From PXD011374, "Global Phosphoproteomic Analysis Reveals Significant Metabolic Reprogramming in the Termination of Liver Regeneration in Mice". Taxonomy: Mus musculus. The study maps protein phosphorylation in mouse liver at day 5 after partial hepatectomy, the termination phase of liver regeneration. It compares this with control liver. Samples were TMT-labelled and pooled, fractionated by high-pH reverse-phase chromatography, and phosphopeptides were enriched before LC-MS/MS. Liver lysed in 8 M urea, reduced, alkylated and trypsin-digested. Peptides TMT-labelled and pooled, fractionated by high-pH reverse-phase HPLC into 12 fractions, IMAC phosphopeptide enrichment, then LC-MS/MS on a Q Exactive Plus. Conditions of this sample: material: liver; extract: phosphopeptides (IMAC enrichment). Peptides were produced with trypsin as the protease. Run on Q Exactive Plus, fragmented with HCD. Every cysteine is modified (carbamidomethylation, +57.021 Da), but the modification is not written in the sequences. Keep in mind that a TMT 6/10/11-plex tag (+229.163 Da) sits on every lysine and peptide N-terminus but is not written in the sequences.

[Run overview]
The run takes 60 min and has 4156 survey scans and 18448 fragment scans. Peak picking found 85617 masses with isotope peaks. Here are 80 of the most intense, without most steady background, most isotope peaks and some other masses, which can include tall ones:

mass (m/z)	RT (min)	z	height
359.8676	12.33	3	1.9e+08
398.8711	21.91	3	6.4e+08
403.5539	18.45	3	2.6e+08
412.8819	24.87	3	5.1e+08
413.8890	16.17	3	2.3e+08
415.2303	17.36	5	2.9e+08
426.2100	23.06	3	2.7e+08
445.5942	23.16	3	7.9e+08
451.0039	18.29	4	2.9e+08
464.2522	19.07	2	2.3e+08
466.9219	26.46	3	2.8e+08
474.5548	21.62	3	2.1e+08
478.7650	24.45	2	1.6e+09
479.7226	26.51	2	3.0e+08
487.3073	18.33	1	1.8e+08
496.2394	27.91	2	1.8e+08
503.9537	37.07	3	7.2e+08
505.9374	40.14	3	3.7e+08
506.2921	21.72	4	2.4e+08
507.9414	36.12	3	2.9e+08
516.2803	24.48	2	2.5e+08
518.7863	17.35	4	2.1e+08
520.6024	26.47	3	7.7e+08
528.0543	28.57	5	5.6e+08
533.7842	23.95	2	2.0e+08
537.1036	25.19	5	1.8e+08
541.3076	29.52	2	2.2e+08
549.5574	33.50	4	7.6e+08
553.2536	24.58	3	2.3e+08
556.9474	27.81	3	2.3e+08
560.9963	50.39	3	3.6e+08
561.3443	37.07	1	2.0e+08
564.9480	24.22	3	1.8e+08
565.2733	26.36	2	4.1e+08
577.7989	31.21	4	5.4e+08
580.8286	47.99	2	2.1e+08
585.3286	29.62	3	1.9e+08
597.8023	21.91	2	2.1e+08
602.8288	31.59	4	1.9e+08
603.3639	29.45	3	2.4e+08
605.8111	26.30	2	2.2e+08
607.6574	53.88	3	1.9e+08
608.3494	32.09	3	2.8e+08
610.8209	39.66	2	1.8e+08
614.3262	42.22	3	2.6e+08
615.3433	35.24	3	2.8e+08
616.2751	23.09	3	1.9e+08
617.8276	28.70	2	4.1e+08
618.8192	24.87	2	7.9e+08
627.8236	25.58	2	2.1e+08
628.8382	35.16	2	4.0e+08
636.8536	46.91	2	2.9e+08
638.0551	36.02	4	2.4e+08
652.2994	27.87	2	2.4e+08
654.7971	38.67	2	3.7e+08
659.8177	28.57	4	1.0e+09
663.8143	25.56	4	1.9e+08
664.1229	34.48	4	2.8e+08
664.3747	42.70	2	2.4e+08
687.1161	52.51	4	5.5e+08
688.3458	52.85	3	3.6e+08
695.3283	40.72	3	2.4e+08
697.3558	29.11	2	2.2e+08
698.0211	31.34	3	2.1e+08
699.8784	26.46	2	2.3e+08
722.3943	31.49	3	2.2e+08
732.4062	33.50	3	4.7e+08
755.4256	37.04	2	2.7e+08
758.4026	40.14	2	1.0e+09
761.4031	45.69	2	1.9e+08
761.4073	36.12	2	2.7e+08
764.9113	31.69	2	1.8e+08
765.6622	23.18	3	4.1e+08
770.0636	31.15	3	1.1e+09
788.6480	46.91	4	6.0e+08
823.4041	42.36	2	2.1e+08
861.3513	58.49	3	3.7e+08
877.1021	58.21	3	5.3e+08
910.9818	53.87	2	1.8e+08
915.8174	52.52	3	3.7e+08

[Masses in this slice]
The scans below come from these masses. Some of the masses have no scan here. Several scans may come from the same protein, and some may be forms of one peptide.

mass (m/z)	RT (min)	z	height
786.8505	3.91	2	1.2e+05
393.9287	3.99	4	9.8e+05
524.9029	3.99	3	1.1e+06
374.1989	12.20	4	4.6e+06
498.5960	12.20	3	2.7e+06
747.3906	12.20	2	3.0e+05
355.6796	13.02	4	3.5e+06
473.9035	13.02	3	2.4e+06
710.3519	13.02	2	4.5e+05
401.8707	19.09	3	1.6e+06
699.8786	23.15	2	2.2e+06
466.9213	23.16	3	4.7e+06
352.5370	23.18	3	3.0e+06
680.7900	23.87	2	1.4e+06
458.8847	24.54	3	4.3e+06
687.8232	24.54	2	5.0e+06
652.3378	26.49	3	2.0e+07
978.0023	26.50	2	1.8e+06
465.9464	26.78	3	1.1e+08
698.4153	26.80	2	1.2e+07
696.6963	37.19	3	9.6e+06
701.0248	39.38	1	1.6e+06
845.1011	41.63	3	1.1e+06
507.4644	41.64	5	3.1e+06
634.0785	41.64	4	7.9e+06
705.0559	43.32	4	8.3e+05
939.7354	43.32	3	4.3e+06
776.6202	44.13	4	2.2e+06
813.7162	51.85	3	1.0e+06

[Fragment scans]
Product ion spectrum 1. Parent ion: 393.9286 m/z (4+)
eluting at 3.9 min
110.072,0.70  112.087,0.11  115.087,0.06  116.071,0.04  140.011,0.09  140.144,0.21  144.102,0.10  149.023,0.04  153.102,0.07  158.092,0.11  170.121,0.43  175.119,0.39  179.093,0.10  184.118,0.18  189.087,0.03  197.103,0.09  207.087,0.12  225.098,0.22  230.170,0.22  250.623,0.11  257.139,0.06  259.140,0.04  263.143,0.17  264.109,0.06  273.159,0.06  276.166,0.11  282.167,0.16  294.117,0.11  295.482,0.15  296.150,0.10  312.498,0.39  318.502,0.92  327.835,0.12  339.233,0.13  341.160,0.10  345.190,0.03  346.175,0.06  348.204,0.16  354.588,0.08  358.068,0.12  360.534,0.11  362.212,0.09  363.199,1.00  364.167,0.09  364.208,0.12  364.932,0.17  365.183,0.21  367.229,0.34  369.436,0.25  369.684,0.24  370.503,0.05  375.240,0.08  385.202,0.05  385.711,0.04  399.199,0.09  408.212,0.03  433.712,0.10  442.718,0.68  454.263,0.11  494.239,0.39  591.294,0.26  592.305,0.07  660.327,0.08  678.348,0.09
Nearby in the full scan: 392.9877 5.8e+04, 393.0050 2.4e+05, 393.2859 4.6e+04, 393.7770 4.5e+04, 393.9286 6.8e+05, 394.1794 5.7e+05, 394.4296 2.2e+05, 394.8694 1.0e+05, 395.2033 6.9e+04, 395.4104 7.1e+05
Annotation:
m/z 175.119: y1
m/z 276.166: y2
m/z 363.199: y3
m/z 494.239: y4
m/z 591.294: y5
m/z 296.150: y5++
m/z 367.229: b1
m/z 184.118: b1++
m/z 454.263: b2
m/z 678.348: b4
m/z 408.212: b5++
m/z 158.092: y1-NH3
m/z 259.140: y2-NH3
m/z 345.190: y3-H2O
m/z 346.175: y3-NH3
m/z 442.718: b6-H3PO4++
m/z 339.233: a1
m/z 369.436: prec-H3PO4++++
m/z 189.087: internal-ST
m/z 197.103: internal-SH-CO
m/z 207.087: internal-SH-H2O
m/z 225.098: internal-SH
m/z 110.072: immonium H
m/z 112.087: immonium R-NH3
m/z 230.170: whole tag
m/z 369.684: prec-H3PO4++++ isotope
Peptide: HSHSHS(ph)PMSTR
Assignment confidence: 0.95
Source protein: Transformer-2 protein homolog beta (Tra2b, P62996)

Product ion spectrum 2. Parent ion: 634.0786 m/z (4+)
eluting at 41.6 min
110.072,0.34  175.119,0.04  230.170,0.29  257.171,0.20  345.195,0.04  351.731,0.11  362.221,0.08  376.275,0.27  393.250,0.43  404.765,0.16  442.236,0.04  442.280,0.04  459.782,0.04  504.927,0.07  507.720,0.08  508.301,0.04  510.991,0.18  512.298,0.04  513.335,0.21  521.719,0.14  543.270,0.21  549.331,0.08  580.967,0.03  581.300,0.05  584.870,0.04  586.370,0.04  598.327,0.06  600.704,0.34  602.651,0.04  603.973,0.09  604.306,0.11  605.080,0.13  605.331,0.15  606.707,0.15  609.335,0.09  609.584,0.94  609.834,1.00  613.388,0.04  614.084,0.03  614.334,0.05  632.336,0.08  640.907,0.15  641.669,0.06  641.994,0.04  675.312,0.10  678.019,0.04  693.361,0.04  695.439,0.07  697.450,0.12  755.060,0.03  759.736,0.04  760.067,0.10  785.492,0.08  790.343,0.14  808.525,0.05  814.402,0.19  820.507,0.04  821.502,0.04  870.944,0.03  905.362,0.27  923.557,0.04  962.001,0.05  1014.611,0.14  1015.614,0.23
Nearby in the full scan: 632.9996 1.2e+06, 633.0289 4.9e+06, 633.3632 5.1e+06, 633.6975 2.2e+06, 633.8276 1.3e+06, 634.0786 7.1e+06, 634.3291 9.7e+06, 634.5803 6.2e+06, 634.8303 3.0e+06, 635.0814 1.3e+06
Annotation:
m/z 376.275: y1
m/z 513.335: y2
m/z 257.171: y2++
m/z 345.195: b1
m/z 675.312: b4
m/z 790.343: b5
m/z 905.362: b6
m/z 521.719: b7++
m/z 504.927: b9+++
m/z 814.402: b10++
m/z 543.270: b10+++
m/z 870.944: b11++
m/z 580.967: b11+++
m/z 695.439: y4-H3PO4
m/z 808.525: y5-H3PO4
m/z 404.765: y5-H3PO4++
m/z 923.557: y6-H3PO4
m/z 640.907: y7-H3PO4++
m/z 697.450: y8-H3PO4++
m/z 962.001: b13-H3PO4++
m/z 609.584: prec-H3PO4++++
m/z 110.072: immonium H
m/z 230.170: whole tag
m/z 581.300: b11+++ isotope
m/z 609.834: prec-H3PO4++++ isotope
Peptide: DQSDDDHLKDLS(ph)LHK
Assignment confidence: 0.99
Source protein: Phospholipid-transporting ATPase ABCA1 (Abca1, P41233)

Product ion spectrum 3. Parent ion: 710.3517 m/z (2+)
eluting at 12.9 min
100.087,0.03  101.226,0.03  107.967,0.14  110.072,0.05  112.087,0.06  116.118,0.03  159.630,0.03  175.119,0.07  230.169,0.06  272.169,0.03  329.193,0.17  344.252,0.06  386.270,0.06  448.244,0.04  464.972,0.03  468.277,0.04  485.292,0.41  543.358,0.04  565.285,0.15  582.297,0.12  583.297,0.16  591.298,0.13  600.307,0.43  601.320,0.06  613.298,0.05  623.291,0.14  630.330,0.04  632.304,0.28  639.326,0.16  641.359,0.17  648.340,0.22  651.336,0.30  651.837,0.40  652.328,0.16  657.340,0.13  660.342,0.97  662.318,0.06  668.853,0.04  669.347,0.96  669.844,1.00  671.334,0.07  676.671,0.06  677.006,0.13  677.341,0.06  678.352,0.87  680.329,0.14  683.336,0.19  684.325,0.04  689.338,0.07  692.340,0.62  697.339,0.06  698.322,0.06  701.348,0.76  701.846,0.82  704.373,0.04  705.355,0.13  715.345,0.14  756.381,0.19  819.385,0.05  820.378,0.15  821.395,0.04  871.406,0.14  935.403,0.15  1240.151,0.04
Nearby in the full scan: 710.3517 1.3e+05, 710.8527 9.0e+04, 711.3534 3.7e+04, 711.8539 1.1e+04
Annotation:
m/z 175.119: y1
m/z 272.169: y2
m/z 329.193: y3
m/z 485.292: y4
m/z 715.345: y6
m/z 386.270: b1
m/z 705.355: b4
m/z 820.378: b5
m/z 935.403: b6
m/z 623.291: b9++
m/z 583.297: y5-NH3
m/z 697.339: y6-H2O
m/z 698.322: y6-NH3
m/z 641.359: b4-CH4SO
m/z 756.381: b5-CH4SO
m/z 871.406: b6-CH4SO
m/z 678.352: prec-CH4SO++
m/z 701.348: prec-H2O++
m/z 701.846: prec-NH3++
m/z 112.087: immonium R-NH3
m/z 230.169: whole tag
Peptide: RGM(ox)DDDRGPR
Assignment confidence: 0.99
Source protein: Eukaryotic translation initiation factor 3 subunit A (Eif3a, P23116)

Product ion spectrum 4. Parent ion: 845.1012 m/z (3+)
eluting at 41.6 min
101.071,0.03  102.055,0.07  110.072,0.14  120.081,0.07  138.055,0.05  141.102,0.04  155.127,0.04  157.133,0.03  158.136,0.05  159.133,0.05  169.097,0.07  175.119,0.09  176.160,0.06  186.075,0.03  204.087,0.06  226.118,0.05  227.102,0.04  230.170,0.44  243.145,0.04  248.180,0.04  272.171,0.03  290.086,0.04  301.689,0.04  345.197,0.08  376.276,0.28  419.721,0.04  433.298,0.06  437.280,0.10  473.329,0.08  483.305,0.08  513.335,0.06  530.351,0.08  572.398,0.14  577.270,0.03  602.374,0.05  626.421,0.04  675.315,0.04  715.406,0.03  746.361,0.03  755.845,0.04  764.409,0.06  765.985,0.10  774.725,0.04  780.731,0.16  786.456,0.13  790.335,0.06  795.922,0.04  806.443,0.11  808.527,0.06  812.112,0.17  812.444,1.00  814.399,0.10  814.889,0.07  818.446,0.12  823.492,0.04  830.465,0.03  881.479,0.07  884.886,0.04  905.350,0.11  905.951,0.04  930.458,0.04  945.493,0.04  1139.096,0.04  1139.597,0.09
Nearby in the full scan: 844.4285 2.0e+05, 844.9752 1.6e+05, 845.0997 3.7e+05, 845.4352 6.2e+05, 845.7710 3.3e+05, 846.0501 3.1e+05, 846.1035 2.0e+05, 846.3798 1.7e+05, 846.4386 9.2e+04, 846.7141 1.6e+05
Same neutral mass as scan 2, at another charge and at about the same time. The peaks in common include that scan's b1, b4, b5, b10++, y1 and y2.
Annotation:
m/z 376.276: y1
m/z 513.335: y2
m/z 626.421: y3
m/z 345.197: b1
m/z 675.315: b4
m/z 790.335: b5
m/z 814.399: b10++
m/z 808.527: y5-H3PO4
m/z 765.985: y9-H3PO4++
m/z 823.492: y10-H3PO4++
m/z 812.444: prec-H3PO4+++
m/z 101.071: immonium Q
m/z 110.072: immonium H
m/z 230.170: whole tag
Peptide: DQSDDDHLKDLS(ph)LHK
Assignment confidence: 0.99
Source protein: Phospholipid-transporting ATPase ABCA1 (Abca1, P41233)

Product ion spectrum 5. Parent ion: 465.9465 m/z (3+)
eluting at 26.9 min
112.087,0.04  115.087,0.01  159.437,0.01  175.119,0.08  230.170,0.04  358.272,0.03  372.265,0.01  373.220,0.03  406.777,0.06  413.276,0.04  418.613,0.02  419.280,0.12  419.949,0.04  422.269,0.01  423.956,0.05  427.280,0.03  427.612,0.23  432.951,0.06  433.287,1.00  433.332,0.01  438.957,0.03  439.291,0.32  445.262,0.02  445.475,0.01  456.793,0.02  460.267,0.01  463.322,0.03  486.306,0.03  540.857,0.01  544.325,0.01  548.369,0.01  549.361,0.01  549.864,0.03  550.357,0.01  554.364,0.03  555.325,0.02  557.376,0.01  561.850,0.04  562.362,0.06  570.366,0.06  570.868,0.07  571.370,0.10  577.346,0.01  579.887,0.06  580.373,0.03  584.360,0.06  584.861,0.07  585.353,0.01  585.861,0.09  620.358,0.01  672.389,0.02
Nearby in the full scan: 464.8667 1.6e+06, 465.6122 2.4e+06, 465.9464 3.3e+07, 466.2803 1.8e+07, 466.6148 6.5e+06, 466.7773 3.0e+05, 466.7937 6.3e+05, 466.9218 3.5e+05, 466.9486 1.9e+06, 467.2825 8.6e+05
Annotation:
m/z 175.119: y1
m/z 373.220: y3
m/z 486.306: y4
m/z 372.265: b2++
m/z 555.325: y5-H3PO4
m/z 456.793: y6-H3PO4++
m/z 406.777: b3-H3PO4++
m/z 463.322: b4-H3PO4++
m/z 562.362: b6-H3PO4++
m/z 358.272: a1
m/z 433.287: prec-H3PO4+++
m/z 460.267: prec-NH3+++
m/z 112.087: immonium R-NH3
m/z 230.170: whole tag
Peptide: RKS(ph)LPTR
Assignment confidence: 0.85
Source protein: Phosphatidylinositol-3,5-bisphosphate 3-phosphatase MTMR14 (Mtmr14, Q8VEL2)

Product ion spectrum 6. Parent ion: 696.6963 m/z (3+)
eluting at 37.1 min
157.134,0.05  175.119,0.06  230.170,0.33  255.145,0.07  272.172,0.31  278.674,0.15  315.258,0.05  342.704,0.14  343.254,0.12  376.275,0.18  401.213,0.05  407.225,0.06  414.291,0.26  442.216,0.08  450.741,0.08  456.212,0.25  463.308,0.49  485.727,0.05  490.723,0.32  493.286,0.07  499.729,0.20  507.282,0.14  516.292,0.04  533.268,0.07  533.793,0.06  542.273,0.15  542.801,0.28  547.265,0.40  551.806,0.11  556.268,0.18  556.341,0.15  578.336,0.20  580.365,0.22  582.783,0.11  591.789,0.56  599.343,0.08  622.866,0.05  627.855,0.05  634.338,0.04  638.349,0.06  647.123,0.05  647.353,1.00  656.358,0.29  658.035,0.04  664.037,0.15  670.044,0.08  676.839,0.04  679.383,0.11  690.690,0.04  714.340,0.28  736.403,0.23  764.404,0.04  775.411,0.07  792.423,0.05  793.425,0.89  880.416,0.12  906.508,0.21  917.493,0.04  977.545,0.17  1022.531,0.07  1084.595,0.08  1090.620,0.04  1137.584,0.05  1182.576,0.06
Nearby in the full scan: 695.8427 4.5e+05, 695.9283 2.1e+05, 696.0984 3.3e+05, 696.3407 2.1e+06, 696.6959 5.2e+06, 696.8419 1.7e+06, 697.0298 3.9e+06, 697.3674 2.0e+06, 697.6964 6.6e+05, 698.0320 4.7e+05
Annotation:
m/z 376.275: y1
m/z 463.308: y2
m/z 578.336: y3
m/z 679.383: y4
m/z 736.403: y5
m/z 793.425: y6
m/z 906.508: y7
m/z 977.545: y8
m/z 1090.620: y9
m/z 456.212: b5++
m/z 499.729: b6++
m/z 556.268: b7++
m/z 1182.576: b8
m/z 591.789: b8++
m/z 676.839: b10++
m/z 775.411: y6-H2O
m/z 556.341: b3-H3PO4
m/z 278.674: b3-H3PO4++
m/z 342.704: b4-H3PO4++
m/z 407.225: b5-H3PO4++
m/z 450.741: b6-H3PO4++
m/z 490.723: b6-H2O++
m/z 507.282: b7-H3PO4++
m/z 547.265: b7-H2O++
m/z 1084.595: b8-H3PO4
m/z 542.801: b8-H3PO4++
m/z 582.783: b8-H2O++
m/z 599.343: b9-H3PO4++
m/z 627.855: b10-H3PO4++
m/z 656.358: b11-H3PO4++
m/z 764.404: b13-H3PO4++
m/z 664.037: prec-H3PO4+++
m/z 690.690: prec-H2O+++
m/z 230.170: whole tag
Peptide: RST(ph)QESLAIGGTDSK
Assignment confidence: 0.60
Competing matches: RS(ph)TQESLAIGGTDSK (0.40)
Source protein: Leucine-rich repeat-containing protein 41 (Lrrc41, Q8K1C9)

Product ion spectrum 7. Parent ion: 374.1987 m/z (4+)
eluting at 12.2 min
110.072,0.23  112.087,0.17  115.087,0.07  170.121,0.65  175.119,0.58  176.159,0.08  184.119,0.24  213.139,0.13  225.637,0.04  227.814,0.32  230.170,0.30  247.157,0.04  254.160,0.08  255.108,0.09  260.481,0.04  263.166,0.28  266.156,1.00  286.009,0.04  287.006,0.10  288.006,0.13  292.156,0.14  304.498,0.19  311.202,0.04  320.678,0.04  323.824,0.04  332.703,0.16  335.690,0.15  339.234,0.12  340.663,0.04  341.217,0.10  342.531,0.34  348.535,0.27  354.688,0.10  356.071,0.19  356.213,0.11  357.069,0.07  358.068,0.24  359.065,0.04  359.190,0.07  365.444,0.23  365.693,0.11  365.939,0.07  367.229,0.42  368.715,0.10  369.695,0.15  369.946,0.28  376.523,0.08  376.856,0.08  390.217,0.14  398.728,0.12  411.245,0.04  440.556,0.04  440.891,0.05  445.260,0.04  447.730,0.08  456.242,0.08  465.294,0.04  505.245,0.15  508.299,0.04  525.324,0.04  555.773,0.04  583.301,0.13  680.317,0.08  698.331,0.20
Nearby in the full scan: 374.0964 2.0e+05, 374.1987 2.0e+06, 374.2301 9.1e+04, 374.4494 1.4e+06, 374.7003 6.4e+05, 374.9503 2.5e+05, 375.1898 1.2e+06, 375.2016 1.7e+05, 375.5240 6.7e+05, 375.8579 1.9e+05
Annotation:
m/z 175.119: y1
m/z 525.324: y4
m/z 263.166: y4++
m/z 341.217: y5++
m/z 227.814: y5+++
m/z 398.728: y6++
m/z 266.156: y6+++
m/z 456.242: y7++
m/z 304.498: y7+++
m/z 376.523: y9+++
m/z 367.229: b1
m/z 184.119: b1++
m/z 583.301: b3
m/z 292.156: b3++
m/z 698.331: b4
m/z 323.824: b6+++
m/z 440.556: b9+++
m/z 411.245: y3-NH3
m/z 508.299: y4-NH3
m/z 332.703: y5-NH3++
m/z 390.217: y6-NH3++
m/z 447.730: y7-NH3++
m/z 505.245: y8-NH3++
m/z 555.773: y9-NH3++
m/z 225.637: b2-H2O++
m/z 680.317: b4-H2O
m/z 340.663: b4-H2O++
m/z 339.234: a1
m/z 369.695: prec-H2O++++
m/z 369.946: prec-NH3++++
m/z 254.160: internal-RP
m/z 110.072: immonium H
m/z 112.087: immonium R-NH3
m/z 230.170: whole tag
m/z 376.856: y9+++ isotope
m/z 440.891: b9+++ isotope
Peptide: HTDDDRPPRR
Assignment confidence: 0.95
Source protein: Eukaryotic translation initiation factor 3 subunit A (Eif3a, P23116)

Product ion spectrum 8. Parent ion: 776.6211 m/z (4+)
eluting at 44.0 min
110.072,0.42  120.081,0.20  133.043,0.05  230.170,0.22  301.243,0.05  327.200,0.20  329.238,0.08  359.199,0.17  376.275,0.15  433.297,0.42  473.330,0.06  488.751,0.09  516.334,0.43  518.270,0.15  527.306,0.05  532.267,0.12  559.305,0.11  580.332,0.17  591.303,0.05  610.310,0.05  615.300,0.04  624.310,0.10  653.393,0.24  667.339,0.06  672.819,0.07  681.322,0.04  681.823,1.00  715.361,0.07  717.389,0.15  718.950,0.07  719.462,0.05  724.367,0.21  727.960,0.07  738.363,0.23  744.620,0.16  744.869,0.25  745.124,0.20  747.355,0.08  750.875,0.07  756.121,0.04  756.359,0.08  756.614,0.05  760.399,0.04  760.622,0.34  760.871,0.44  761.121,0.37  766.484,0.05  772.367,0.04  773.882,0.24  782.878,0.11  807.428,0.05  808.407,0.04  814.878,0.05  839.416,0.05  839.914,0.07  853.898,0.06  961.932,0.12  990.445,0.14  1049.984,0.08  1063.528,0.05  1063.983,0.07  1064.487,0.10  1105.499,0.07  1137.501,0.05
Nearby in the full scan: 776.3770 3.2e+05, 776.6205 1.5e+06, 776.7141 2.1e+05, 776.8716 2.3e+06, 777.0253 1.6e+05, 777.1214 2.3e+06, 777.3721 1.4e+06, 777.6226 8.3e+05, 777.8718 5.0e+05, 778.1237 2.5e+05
Annotation: none
Peptide: no reliable match

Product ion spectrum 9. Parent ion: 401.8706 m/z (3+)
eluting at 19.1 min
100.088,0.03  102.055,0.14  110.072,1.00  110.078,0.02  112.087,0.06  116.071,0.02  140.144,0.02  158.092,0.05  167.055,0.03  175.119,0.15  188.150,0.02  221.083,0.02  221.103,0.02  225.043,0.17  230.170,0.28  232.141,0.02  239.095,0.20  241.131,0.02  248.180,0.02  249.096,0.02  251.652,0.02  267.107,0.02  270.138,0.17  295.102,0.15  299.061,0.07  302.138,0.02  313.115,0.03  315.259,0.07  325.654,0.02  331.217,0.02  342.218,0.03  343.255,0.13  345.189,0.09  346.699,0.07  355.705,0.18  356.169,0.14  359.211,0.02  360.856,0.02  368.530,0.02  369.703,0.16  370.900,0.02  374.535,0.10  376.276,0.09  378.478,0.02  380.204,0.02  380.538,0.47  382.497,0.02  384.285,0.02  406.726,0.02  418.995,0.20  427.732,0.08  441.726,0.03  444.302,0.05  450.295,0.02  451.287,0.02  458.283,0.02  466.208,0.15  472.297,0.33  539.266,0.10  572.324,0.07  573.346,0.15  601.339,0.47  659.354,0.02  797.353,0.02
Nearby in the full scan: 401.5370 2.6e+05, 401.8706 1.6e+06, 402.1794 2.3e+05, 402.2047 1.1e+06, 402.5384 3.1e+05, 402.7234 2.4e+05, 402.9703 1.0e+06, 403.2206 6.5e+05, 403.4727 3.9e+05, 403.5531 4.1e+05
Annotation:
m/z 175.119: y1
m/z 466.208: y4
m/z 302.138: y5++
m/z 343.255: b1
m/z 472.297: b2
m/z 601.339: b3
m/z 369.703: b4++
m/z 441.726: b6++
m/z 158.092: y1-NH3
m/z 345.189: y3-CH4SO
m/z 539.266: y5-CH4SO
m/z 270.138: y5-CH4SO++
m/z 797.353: y7-CH4SO
m/z 315.259: a1
m/z 444.302: a2
m/z 573.346: a3
m/z 380.538: prec-CH4SO+++
m/z 249.096: internal-EH-H2O
m/z 267.107: internal-EH
m/z 102.055: immonium E
m/z 110.072: immonium H
m/z 112.087: immonium R-NH3
m/z 230.170: whole tag
Peptide: IEEHGSM(ox)R
Assignment confidence: 0.99
Source protein: Major urinary protein 20 (Mup20, Q5FW60) (or a close relative)

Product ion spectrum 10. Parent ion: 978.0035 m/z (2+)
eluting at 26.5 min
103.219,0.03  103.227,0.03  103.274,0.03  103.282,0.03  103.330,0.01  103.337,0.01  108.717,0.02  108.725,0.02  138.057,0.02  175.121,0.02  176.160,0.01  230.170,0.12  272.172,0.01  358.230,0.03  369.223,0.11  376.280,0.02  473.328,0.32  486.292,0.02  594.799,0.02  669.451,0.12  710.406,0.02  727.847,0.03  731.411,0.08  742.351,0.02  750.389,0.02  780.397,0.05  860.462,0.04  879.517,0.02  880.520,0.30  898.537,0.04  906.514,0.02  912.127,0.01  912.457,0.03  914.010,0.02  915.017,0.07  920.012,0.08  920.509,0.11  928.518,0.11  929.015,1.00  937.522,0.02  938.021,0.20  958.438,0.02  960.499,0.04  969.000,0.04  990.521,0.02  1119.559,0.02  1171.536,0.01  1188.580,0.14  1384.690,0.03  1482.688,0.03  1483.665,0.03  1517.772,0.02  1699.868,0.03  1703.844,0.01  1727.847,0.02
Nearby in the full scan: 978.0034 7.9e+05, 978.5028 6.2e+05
Annotation:
m/z 376.280: y1
m/z 473.328: y2
m/z 669.451: y4
m/z 358.230: b1
m/z 486.292: b2
m/z 990.521: b7
m/z 1119.559: b8
m/z 1482.688: b11
m/z 1188.580: b9-H3PO4
m/z 594.799: b9-H3PO4++
m/z 1384.690: b11-H3PO4
m/z 929.015: prec-H3PO4++
m/z 969.000: prec-H2O++
m/z 230.170: whole tag
Peptide: QQSSSSRES(ph)PVPK
Assignment confidence: 0.99
Source protein: RAS protein activator like 2 (Rasal2, E9PW37)

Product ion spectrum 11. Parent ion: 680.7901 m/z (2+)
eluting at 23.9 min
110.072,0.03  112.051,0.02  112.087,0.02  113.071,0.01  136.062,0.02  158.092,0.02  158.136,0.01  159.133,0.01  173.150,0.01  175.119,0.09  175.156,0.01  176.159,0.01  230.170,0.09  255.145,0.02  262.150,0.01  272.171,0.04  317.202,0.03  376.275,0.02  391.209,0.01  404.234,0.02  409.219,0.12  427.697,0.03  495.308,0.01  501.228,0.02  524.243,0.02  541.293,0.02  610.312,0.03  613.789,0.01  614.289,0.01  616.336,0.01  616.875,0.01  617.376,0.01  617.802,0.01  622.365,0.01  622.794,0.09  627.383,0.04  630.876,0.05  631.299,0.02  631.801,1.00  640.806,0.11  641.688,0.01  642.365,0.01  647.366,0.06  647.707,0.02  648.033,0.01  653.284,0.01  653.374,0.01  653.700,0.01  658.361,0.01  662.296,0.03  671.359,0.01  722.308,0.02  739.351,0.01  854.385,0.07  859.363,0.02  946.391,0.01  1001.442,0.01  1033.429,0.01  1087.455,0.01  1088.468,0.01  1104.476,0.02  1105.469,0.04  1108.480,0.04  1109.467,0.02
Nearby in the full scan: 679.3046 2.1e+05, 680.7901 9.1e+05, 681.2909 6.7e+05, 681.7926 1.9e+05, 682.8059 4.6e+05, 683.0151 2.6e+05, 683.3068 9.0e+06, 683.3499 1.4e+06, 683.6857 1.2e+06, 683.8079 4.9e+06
Annotation:
m/z 175.119: y1
m/z 262.150: y2
m/z 409.219: y3
m/z 524.243: y4
m/z 653.284: y5
m/z 317.202: b1
m/z 404.234: b2
m/z 541.293: b3
m/z 158.092: y1-NH3
m/z 391.209: y3-H2O
m/z 722.308: y6-H3PO4
m/z 859.363: y7-H3PO4
m/z 946.391: y8-H3PO4
m/z 610.312: b4-H3PO4
m/z 739.351: b5-H3PO4
m/z 854.385: b6-H3PO4
m/z 427.697: b6-H3PO4++
m/z 1001.442: b7-H3PO4
m/z 501.228: b7-H3PO4++
m/z 631.801: prec-H3PO4++
m/z 110.072: immonium H
m/z 112.087: immonium R-NH3
m/z 230.170: whole tag
Peptide: SSHS(ph)EDFSR
Assignment confidence: 0.99
Source protein: RAS protein activator like 2 (Rasal2, E9PW37)

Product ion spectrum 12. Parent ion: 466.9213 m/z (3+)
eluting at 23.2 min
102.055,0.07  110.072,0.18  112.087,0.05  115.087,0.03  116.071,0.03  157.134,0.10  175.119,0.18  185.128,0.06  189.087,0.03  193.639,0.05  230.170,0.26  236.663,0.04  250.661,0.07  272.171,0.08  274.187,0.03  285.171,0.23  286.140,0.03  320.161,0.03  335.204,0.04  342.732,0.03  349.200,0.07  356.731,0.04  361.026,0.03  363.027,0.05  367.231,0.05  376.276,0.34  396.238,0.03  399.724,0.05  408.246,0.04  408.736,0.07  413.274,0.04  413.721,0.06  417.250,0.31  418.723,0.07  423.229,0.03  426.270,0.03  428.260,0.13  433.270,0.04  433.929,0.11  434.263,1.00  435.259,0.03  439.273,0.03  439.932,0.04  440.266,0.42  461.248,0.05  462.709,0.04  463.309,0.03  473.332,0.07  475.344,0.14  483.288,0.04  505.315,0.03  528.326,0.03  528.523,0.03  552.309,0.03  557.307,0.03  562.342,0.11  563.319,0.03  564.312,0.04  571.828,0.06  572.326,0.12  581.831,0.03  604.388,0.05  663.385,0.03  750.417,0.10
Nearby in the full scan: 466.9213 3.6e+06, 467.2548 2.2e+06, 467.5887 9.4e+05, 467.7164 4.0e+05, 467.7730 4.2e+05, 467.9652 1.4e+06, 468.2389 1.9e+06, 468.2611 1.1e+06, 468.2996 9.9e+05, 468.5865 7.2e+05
Annotation:
m/z 376.276: y1
m/z 475.344: y2
m/z 604.388: y3
m/z 193.639: b1++
m/z 250.661: b2++
m/z 462.709: b5++
m/z 483.288: b2-NH3
m/z 285.171: b3-H3PO4++
m/z 349.200: b4-H3PO4++
m/z 413.721: b5-H3PO4++
m/z 434.263: prec-H3PO4+++
m/z 461.248: prec-NH3+++
m/z 102.055: immonium E
m/z 112.087: immonium R-NH3
m/z 230.170: whole tag
Peptide: RNS(ph)QEVK
Assignment confidence: 0.99
Source protein: Apolipoprotein B receptor (Apobr, Q8VBT6)

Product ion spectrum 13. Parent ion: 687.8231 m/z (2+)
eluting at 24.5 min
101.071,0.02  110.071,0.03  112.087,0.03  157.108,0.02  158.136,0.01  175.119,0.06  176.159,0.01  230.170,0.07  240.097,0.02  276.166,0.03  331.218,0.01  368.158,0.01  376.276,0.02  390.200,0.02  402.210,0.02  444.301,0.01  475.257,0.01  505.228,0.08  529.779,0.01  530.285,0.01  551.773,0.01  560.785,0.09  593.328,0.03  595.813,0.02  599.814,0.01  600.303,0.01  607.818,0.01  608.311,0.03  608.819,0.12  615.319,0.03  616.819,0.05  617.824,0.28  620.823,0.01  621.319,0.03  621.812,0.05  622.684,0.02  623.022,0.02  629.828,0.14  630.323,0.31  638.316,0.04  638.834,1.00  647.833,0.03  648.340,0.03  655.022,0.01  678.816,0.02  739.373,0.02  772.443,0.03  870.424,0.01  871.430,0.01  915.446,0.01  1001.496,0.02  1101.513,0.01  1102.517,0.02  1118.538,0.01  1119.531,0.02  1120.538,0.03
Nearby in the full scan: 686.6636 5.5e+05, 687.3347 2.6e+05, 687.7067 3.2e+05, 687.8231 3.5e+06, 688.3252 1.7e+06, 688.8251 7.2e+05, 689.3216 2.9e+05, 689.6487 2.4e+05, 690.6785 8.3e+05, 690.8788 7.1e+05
Annotation:
m/z 175.119: y1
m/z 276.166: y2
m/z 870.424: y7
m/z 390.200: b1
m/z 505.228: b2
m/z 157.108: y1-H2O
m/z 402.210: y4-H3PO4
m/z 772.443: y7-H3PO4
m/z 1001.496: b7-H3PO4
m/z 638.834: prec-H3PO4++
m/z 678.816: prec-H2O++
m/z 112.087: immonium R-NH3
m/z 230.170: whole tag
m/z 871.430: y7 isotope
Peptide: CDTLRGS(ph)TR
Assignment confidence: 0.95
Source protein: GRB2-associated and regulator of MAPK protein (Garem1, Q3UFT3)

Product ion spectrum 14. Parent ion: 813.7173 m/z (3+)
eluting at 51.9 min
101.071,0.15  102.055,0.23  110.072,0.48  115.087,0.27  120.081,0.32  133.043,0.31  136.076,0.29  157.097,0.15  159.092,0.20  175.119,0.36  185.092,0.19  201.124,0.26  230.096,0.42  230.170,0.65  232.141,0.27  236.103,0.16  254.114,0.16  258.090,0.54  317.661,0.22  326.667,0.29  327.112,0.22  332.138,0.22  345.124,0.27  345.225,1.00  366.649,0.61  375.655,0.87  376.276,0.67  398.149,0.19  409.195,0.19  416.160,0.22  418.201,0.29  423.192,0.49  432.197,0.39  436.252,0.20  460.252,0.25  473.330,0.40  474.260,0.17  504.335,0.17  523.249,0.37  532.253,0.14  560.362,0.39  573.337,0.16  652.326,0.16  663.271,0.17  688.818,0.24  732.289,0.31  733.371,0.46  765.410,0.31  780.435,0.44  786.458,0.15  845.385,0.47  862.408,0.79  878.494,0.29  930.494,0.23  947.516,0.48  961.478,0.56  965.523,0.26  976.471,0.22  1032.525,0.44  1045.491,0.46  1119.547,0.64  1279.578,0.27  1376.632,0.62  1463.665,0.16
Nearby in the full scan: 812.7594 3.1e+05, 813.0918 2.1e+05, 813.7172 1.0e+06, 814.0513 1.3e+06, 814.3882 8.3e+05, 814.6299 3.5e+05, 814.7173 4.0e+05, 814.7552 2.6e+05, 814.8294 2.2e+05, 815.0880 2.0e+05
Annotation:
m/z 175.119: y1
m/z 232.141: y2
m/z 345.225: y3
m/z 460.252: y4
m/z 573.337: y5
m/z 733.371: y6
m/z 862.408: y7
m/z 961.478: y8
m/z 1119.547: y10
m/z 1279.578: y11
m/z 1376.632: y12
m/z 688.818: y12++
m/z 1463.665: y13
m/z 663.271: b3
m/z 332.138: b3++
m/z 375.655: b4++
m/z 432.197: b5++
m/z 976.471: b6
m/z 532.253: b7++
m/z 436.252: b2-H3PO4
m/z 652.326: b4-H3PO4
m/z 732.289: b4-H2O
m/z 326.667: b4-H3PO4++
m/z 366.649: b4-H2O++
m/z 765.410: b5-H3PO4
m/z 423.192: b5-H2O++
m/z 878.494: b6-H3PO4
m/z 965.523: b7-H3PO4
m/z 1045.491: b7-H2O
m/z 523.249: b7-H2O++
m/z 157.097: internal-SP-CO
m/z 185.092: internal-SP
m/z 201.124: internal-SL
m/z 230.096: internal-PC-CO
m/z 258.090: internal-PC
m/z 327.112: internal-SPC-H2O
m/z 345.124: internal-SPC
m/z 416.160: internal-PCSA
m/z 102.055: immonium E
m/z 110.072: immonium H
m/z 133.043: immonium C(cam)
m/z 230.170: whole tag
Peptide: S(ph)HESLLSPCSAVECLDLGR
Assignment confidence: 0.99
Source protein: RAS protein activator like 2 (Rasal2, E9PW37)

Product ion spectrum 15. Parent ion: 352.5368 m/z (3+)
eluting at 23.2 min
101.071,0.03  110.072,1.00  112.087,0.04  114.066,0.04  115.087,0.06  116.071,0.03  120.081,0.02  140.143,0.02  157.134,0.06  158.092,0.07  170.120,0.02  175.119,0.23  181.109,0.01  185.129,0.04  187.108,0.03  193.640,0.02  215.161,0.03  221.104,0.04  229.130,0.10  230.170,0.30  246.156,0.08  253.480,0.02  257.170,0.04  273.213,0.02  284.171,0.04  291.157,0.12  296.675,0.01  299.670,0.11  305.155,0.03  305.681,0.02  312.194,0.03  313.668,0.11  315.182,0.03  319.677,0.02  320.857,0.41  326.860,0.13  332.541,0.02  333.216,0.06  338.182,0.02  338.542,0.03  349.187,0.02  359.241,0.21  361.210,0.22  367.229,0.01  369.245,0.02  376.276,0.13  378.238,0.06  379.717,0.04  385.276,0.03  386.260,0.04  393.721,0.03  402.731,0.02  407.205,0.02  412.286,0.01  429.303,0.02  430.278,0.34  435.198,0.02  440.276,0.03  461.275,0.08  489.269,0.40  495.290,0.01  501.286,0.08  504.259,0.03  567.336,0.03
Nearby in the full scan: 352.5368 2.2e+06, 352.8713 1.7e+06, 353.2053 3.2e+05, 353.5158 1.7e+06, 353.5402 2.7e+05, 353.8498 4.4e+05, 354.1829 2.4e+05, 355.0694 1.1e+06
Annotation:
m/z 175.119: y1
m/z 246.156: y2
m/z 359.241: y3
m/z 430.278: y4
m/z 567.336: y5
m/z 284.171: y5++
m/z 361.210: b1
m/z 489.269: b2
m/z 313.668: b3++
m/z 349.187: b4++
m/z 158.092: y1-NH3
m/z 229.130: y2-NH3
m/z 305.155: b3-NH3++
m/z 333.216: a1
m/z 461.275: a2
m/z 157.134: internal-AI-CO
m/z 185.129: internal-AI
m/z 101.071: immonium Q
m/z 110.072: immonium H
m/z 112.087: immonium R-NH3
m/z 230.170: whole tag
Peptide: MQHAIAR
Assignment confidence: 0.99
Source protein: Pyruvate kinase PKLR (Pklr, P53657)

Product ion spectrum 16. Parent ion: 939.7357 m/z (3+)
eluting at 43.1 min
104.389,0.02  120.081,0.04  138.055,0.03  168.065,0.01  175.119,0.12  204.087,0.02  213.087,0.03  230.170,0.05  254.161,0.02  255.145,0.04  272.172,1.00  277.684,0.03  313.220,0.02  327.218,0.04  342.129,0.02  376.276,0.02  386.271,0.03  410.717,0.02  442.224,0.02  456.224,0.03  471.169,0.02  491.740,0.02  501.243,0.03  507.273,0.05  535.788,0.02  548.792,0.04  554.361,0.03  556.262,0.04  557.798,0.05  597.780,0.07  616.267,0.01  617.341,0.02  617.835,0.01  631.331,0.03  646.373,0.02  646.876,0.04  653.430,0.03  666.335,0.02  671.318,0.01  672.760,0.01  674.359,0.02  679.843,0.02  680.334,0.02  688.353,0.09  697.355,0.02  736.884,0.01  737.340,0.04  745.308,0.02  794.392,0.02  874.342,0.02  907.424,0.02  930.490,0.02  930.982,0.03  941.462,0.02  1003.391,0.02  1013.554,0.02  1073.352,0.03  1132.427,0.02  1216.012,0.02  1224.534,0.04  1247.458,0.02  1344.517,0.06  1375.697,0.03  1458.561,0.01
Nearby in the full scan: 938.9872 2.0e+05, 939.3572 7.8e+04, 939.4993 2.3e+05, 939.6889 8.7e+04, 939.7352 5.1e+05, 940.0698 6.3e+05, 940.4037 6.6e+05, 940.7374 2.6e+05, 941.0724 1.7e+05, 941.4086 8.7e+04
Annotation:
m/z 175.119: y1
m/z 272.172: y2
m/z 501.243: y4
m/z 616.267: y5
m/z 745.308: y6
m/z 874.342: y7
m/z 1003.391: y8
m/z 1132.427: y9
m/z 1247.458: y10
m/z 1344.517: y11
m/z 672.760: y11++
m/z 1458.561: y12
m/z 386.271: b1
m/z 456.224: b5++
m/z 491.740: b6++
m/z 556.262: b7++
m/z 737.340: b10++
m/z 1216.012: b18++
m/z 254.161: y2-H2O
m/z 255.145: y2-NH3
m/z 554.361: b3-H3PO4
m/z 277.684: b3-H3PO4++
m/z 653.430: b4-H3PO4
m/z 327.218: b4-H3PO4++
m/z 1013.554: b7-H3PO4
m/z 507.273: b7-H3PO4++
m/z 557.798: b8-H3PO4++
m/z 597.780: b8-H2O++
m/z 631.331: b9-H3PO4++
m/z 671.318: b9-H2O++
m/z 1375.697: b10-H3PO4
m/z 688.353: b10-H3PO4++
m/z 736.884: b11-H3PO4++
m/z 794.392: b12-H3PO4++
m/z 1224.534: b19-H3PO4++
m/z 213.087: internal-PD
m/z 342.129: internal-PDE
m/z 471.169: internal-PDEE
m/z 120.081: immonium F
m/z 230.170: whole tag
Peptide: RVS(ph)VCAETFNPDEEEEDNDPR
Assignment confidence: 0.99
Source protein: cAMP-dependent protein kinase type II-alpha regulatory subunit (Prkar2a, P12367)

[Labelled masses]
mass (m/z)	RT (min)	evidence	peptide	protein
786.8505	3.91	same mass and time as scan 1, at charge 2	HSHSHS(ph)PMSTR	Tra2b
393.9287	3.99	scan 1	HSHSHS(ph)PMSTR	Tra2b
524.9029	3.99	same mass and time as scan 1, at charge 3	HSHSHS(ph)PMSTR	Tra2b
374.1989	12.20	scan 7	HTDDDRPPRR	Eif3a
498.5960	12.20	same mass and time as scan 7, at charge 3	HTDDDRPPRR	Eif3a
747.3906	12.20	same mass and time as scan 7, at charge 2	HTDDDRPPRR	Eif3a
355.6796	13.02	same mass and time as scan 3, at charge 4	RGM(ox)DDDRGPR	Eif3a
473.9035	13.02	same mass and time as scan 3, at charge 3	RGM(ox)DDDRGPR	Eif3a
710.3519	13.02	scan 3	RGM(ox)DDDRGPR	Eif3a
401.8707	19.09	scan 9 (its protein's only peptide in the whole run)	IEEHGSM(ox)R	Mup20 (or a close relative) (rests on one peptide)
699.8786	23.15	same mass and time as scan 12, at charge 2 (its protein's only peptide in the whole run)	RNS(ph)QEVK	Apobr (rests on one peptide)
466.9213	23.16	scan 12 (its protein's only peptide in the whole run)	RNS(ph)QEVK	Apobr (rests on one peptide)
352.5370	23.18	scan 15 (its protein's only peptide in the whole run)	MQHAIAR	Pklr (rests on one peptide)
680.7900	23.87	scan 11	SSHS(ph)EDFSR	Rasal2
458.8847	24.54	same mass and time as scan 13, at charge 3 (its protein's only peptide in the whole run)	CDTLRGS(ph)TR	Garem1 (rests on one peptide)
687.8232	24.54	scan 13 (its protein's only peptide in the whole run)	CDTLRGS(ph)TR	Garem1 (rests on one peptide)
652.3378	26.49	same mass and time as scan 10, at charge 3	QQSSSSRES(ph)PVPK	Rasal2
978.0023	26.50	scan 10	QQSSSSRES(ph)PVPK	Rasal2
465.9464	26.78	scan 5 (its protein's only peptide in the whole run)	RKS(ph)LPTR	Mtmr14 (rests on one peptide)
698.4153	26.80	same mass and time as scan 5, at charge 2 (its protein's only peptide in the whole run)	RKS(ph)LPTR	Mtmr14 (rests on one peptide)
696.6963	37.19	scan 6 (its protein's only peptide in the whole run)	RST(ph)QESLAIGGTDSK (site uncertain)	Lrrc41 (rests on one peptide)
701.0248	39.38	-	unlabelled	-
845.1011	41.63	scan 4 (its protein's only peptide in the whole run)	DQSDDDHLKDLS(ph)LHK	Abca1 (rests on one peptide)
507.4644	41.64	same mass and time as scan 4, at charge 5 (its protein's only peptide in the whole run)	DQSDDDHLKDLS(ph)LHK	Abca1 (rests on one peptide)
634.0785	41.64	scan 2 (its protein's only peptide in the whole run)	DQSDDDHLKDLS(ph)LHK	Abca1 (rests on one peptide)
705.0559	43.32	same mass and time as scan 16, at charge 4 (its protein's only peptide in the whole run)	RVS(ph)VCAETFNPDEEEEDNDPR	Prkar2a (rests on one peptide)
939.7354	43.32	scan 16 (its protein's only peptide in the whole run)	RVS(ph)VCAETFNPDEEEEDNDPR	Prkar2a (rests on one peptide)
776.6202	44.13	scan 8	unlabelled	-
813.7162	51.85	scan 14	S(ph)HESLLSPCSAVECLDLGR	Rasal2

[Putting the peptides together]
- Scans 3 and 7: 2 peptides of Eukaryotic translation initiation factor 3 subunit A (Eif3a, P23116). These scans cover residues 1011-1020 and 1040-1049 of its 1344 residues.
- Scans 10, 11 and 14: 3 peptides of RAS protein activator like 2 (Rasal2, E9PW37). These scans cover residues 236-254, 985-993 and 1067-1079 of its 1286 residues.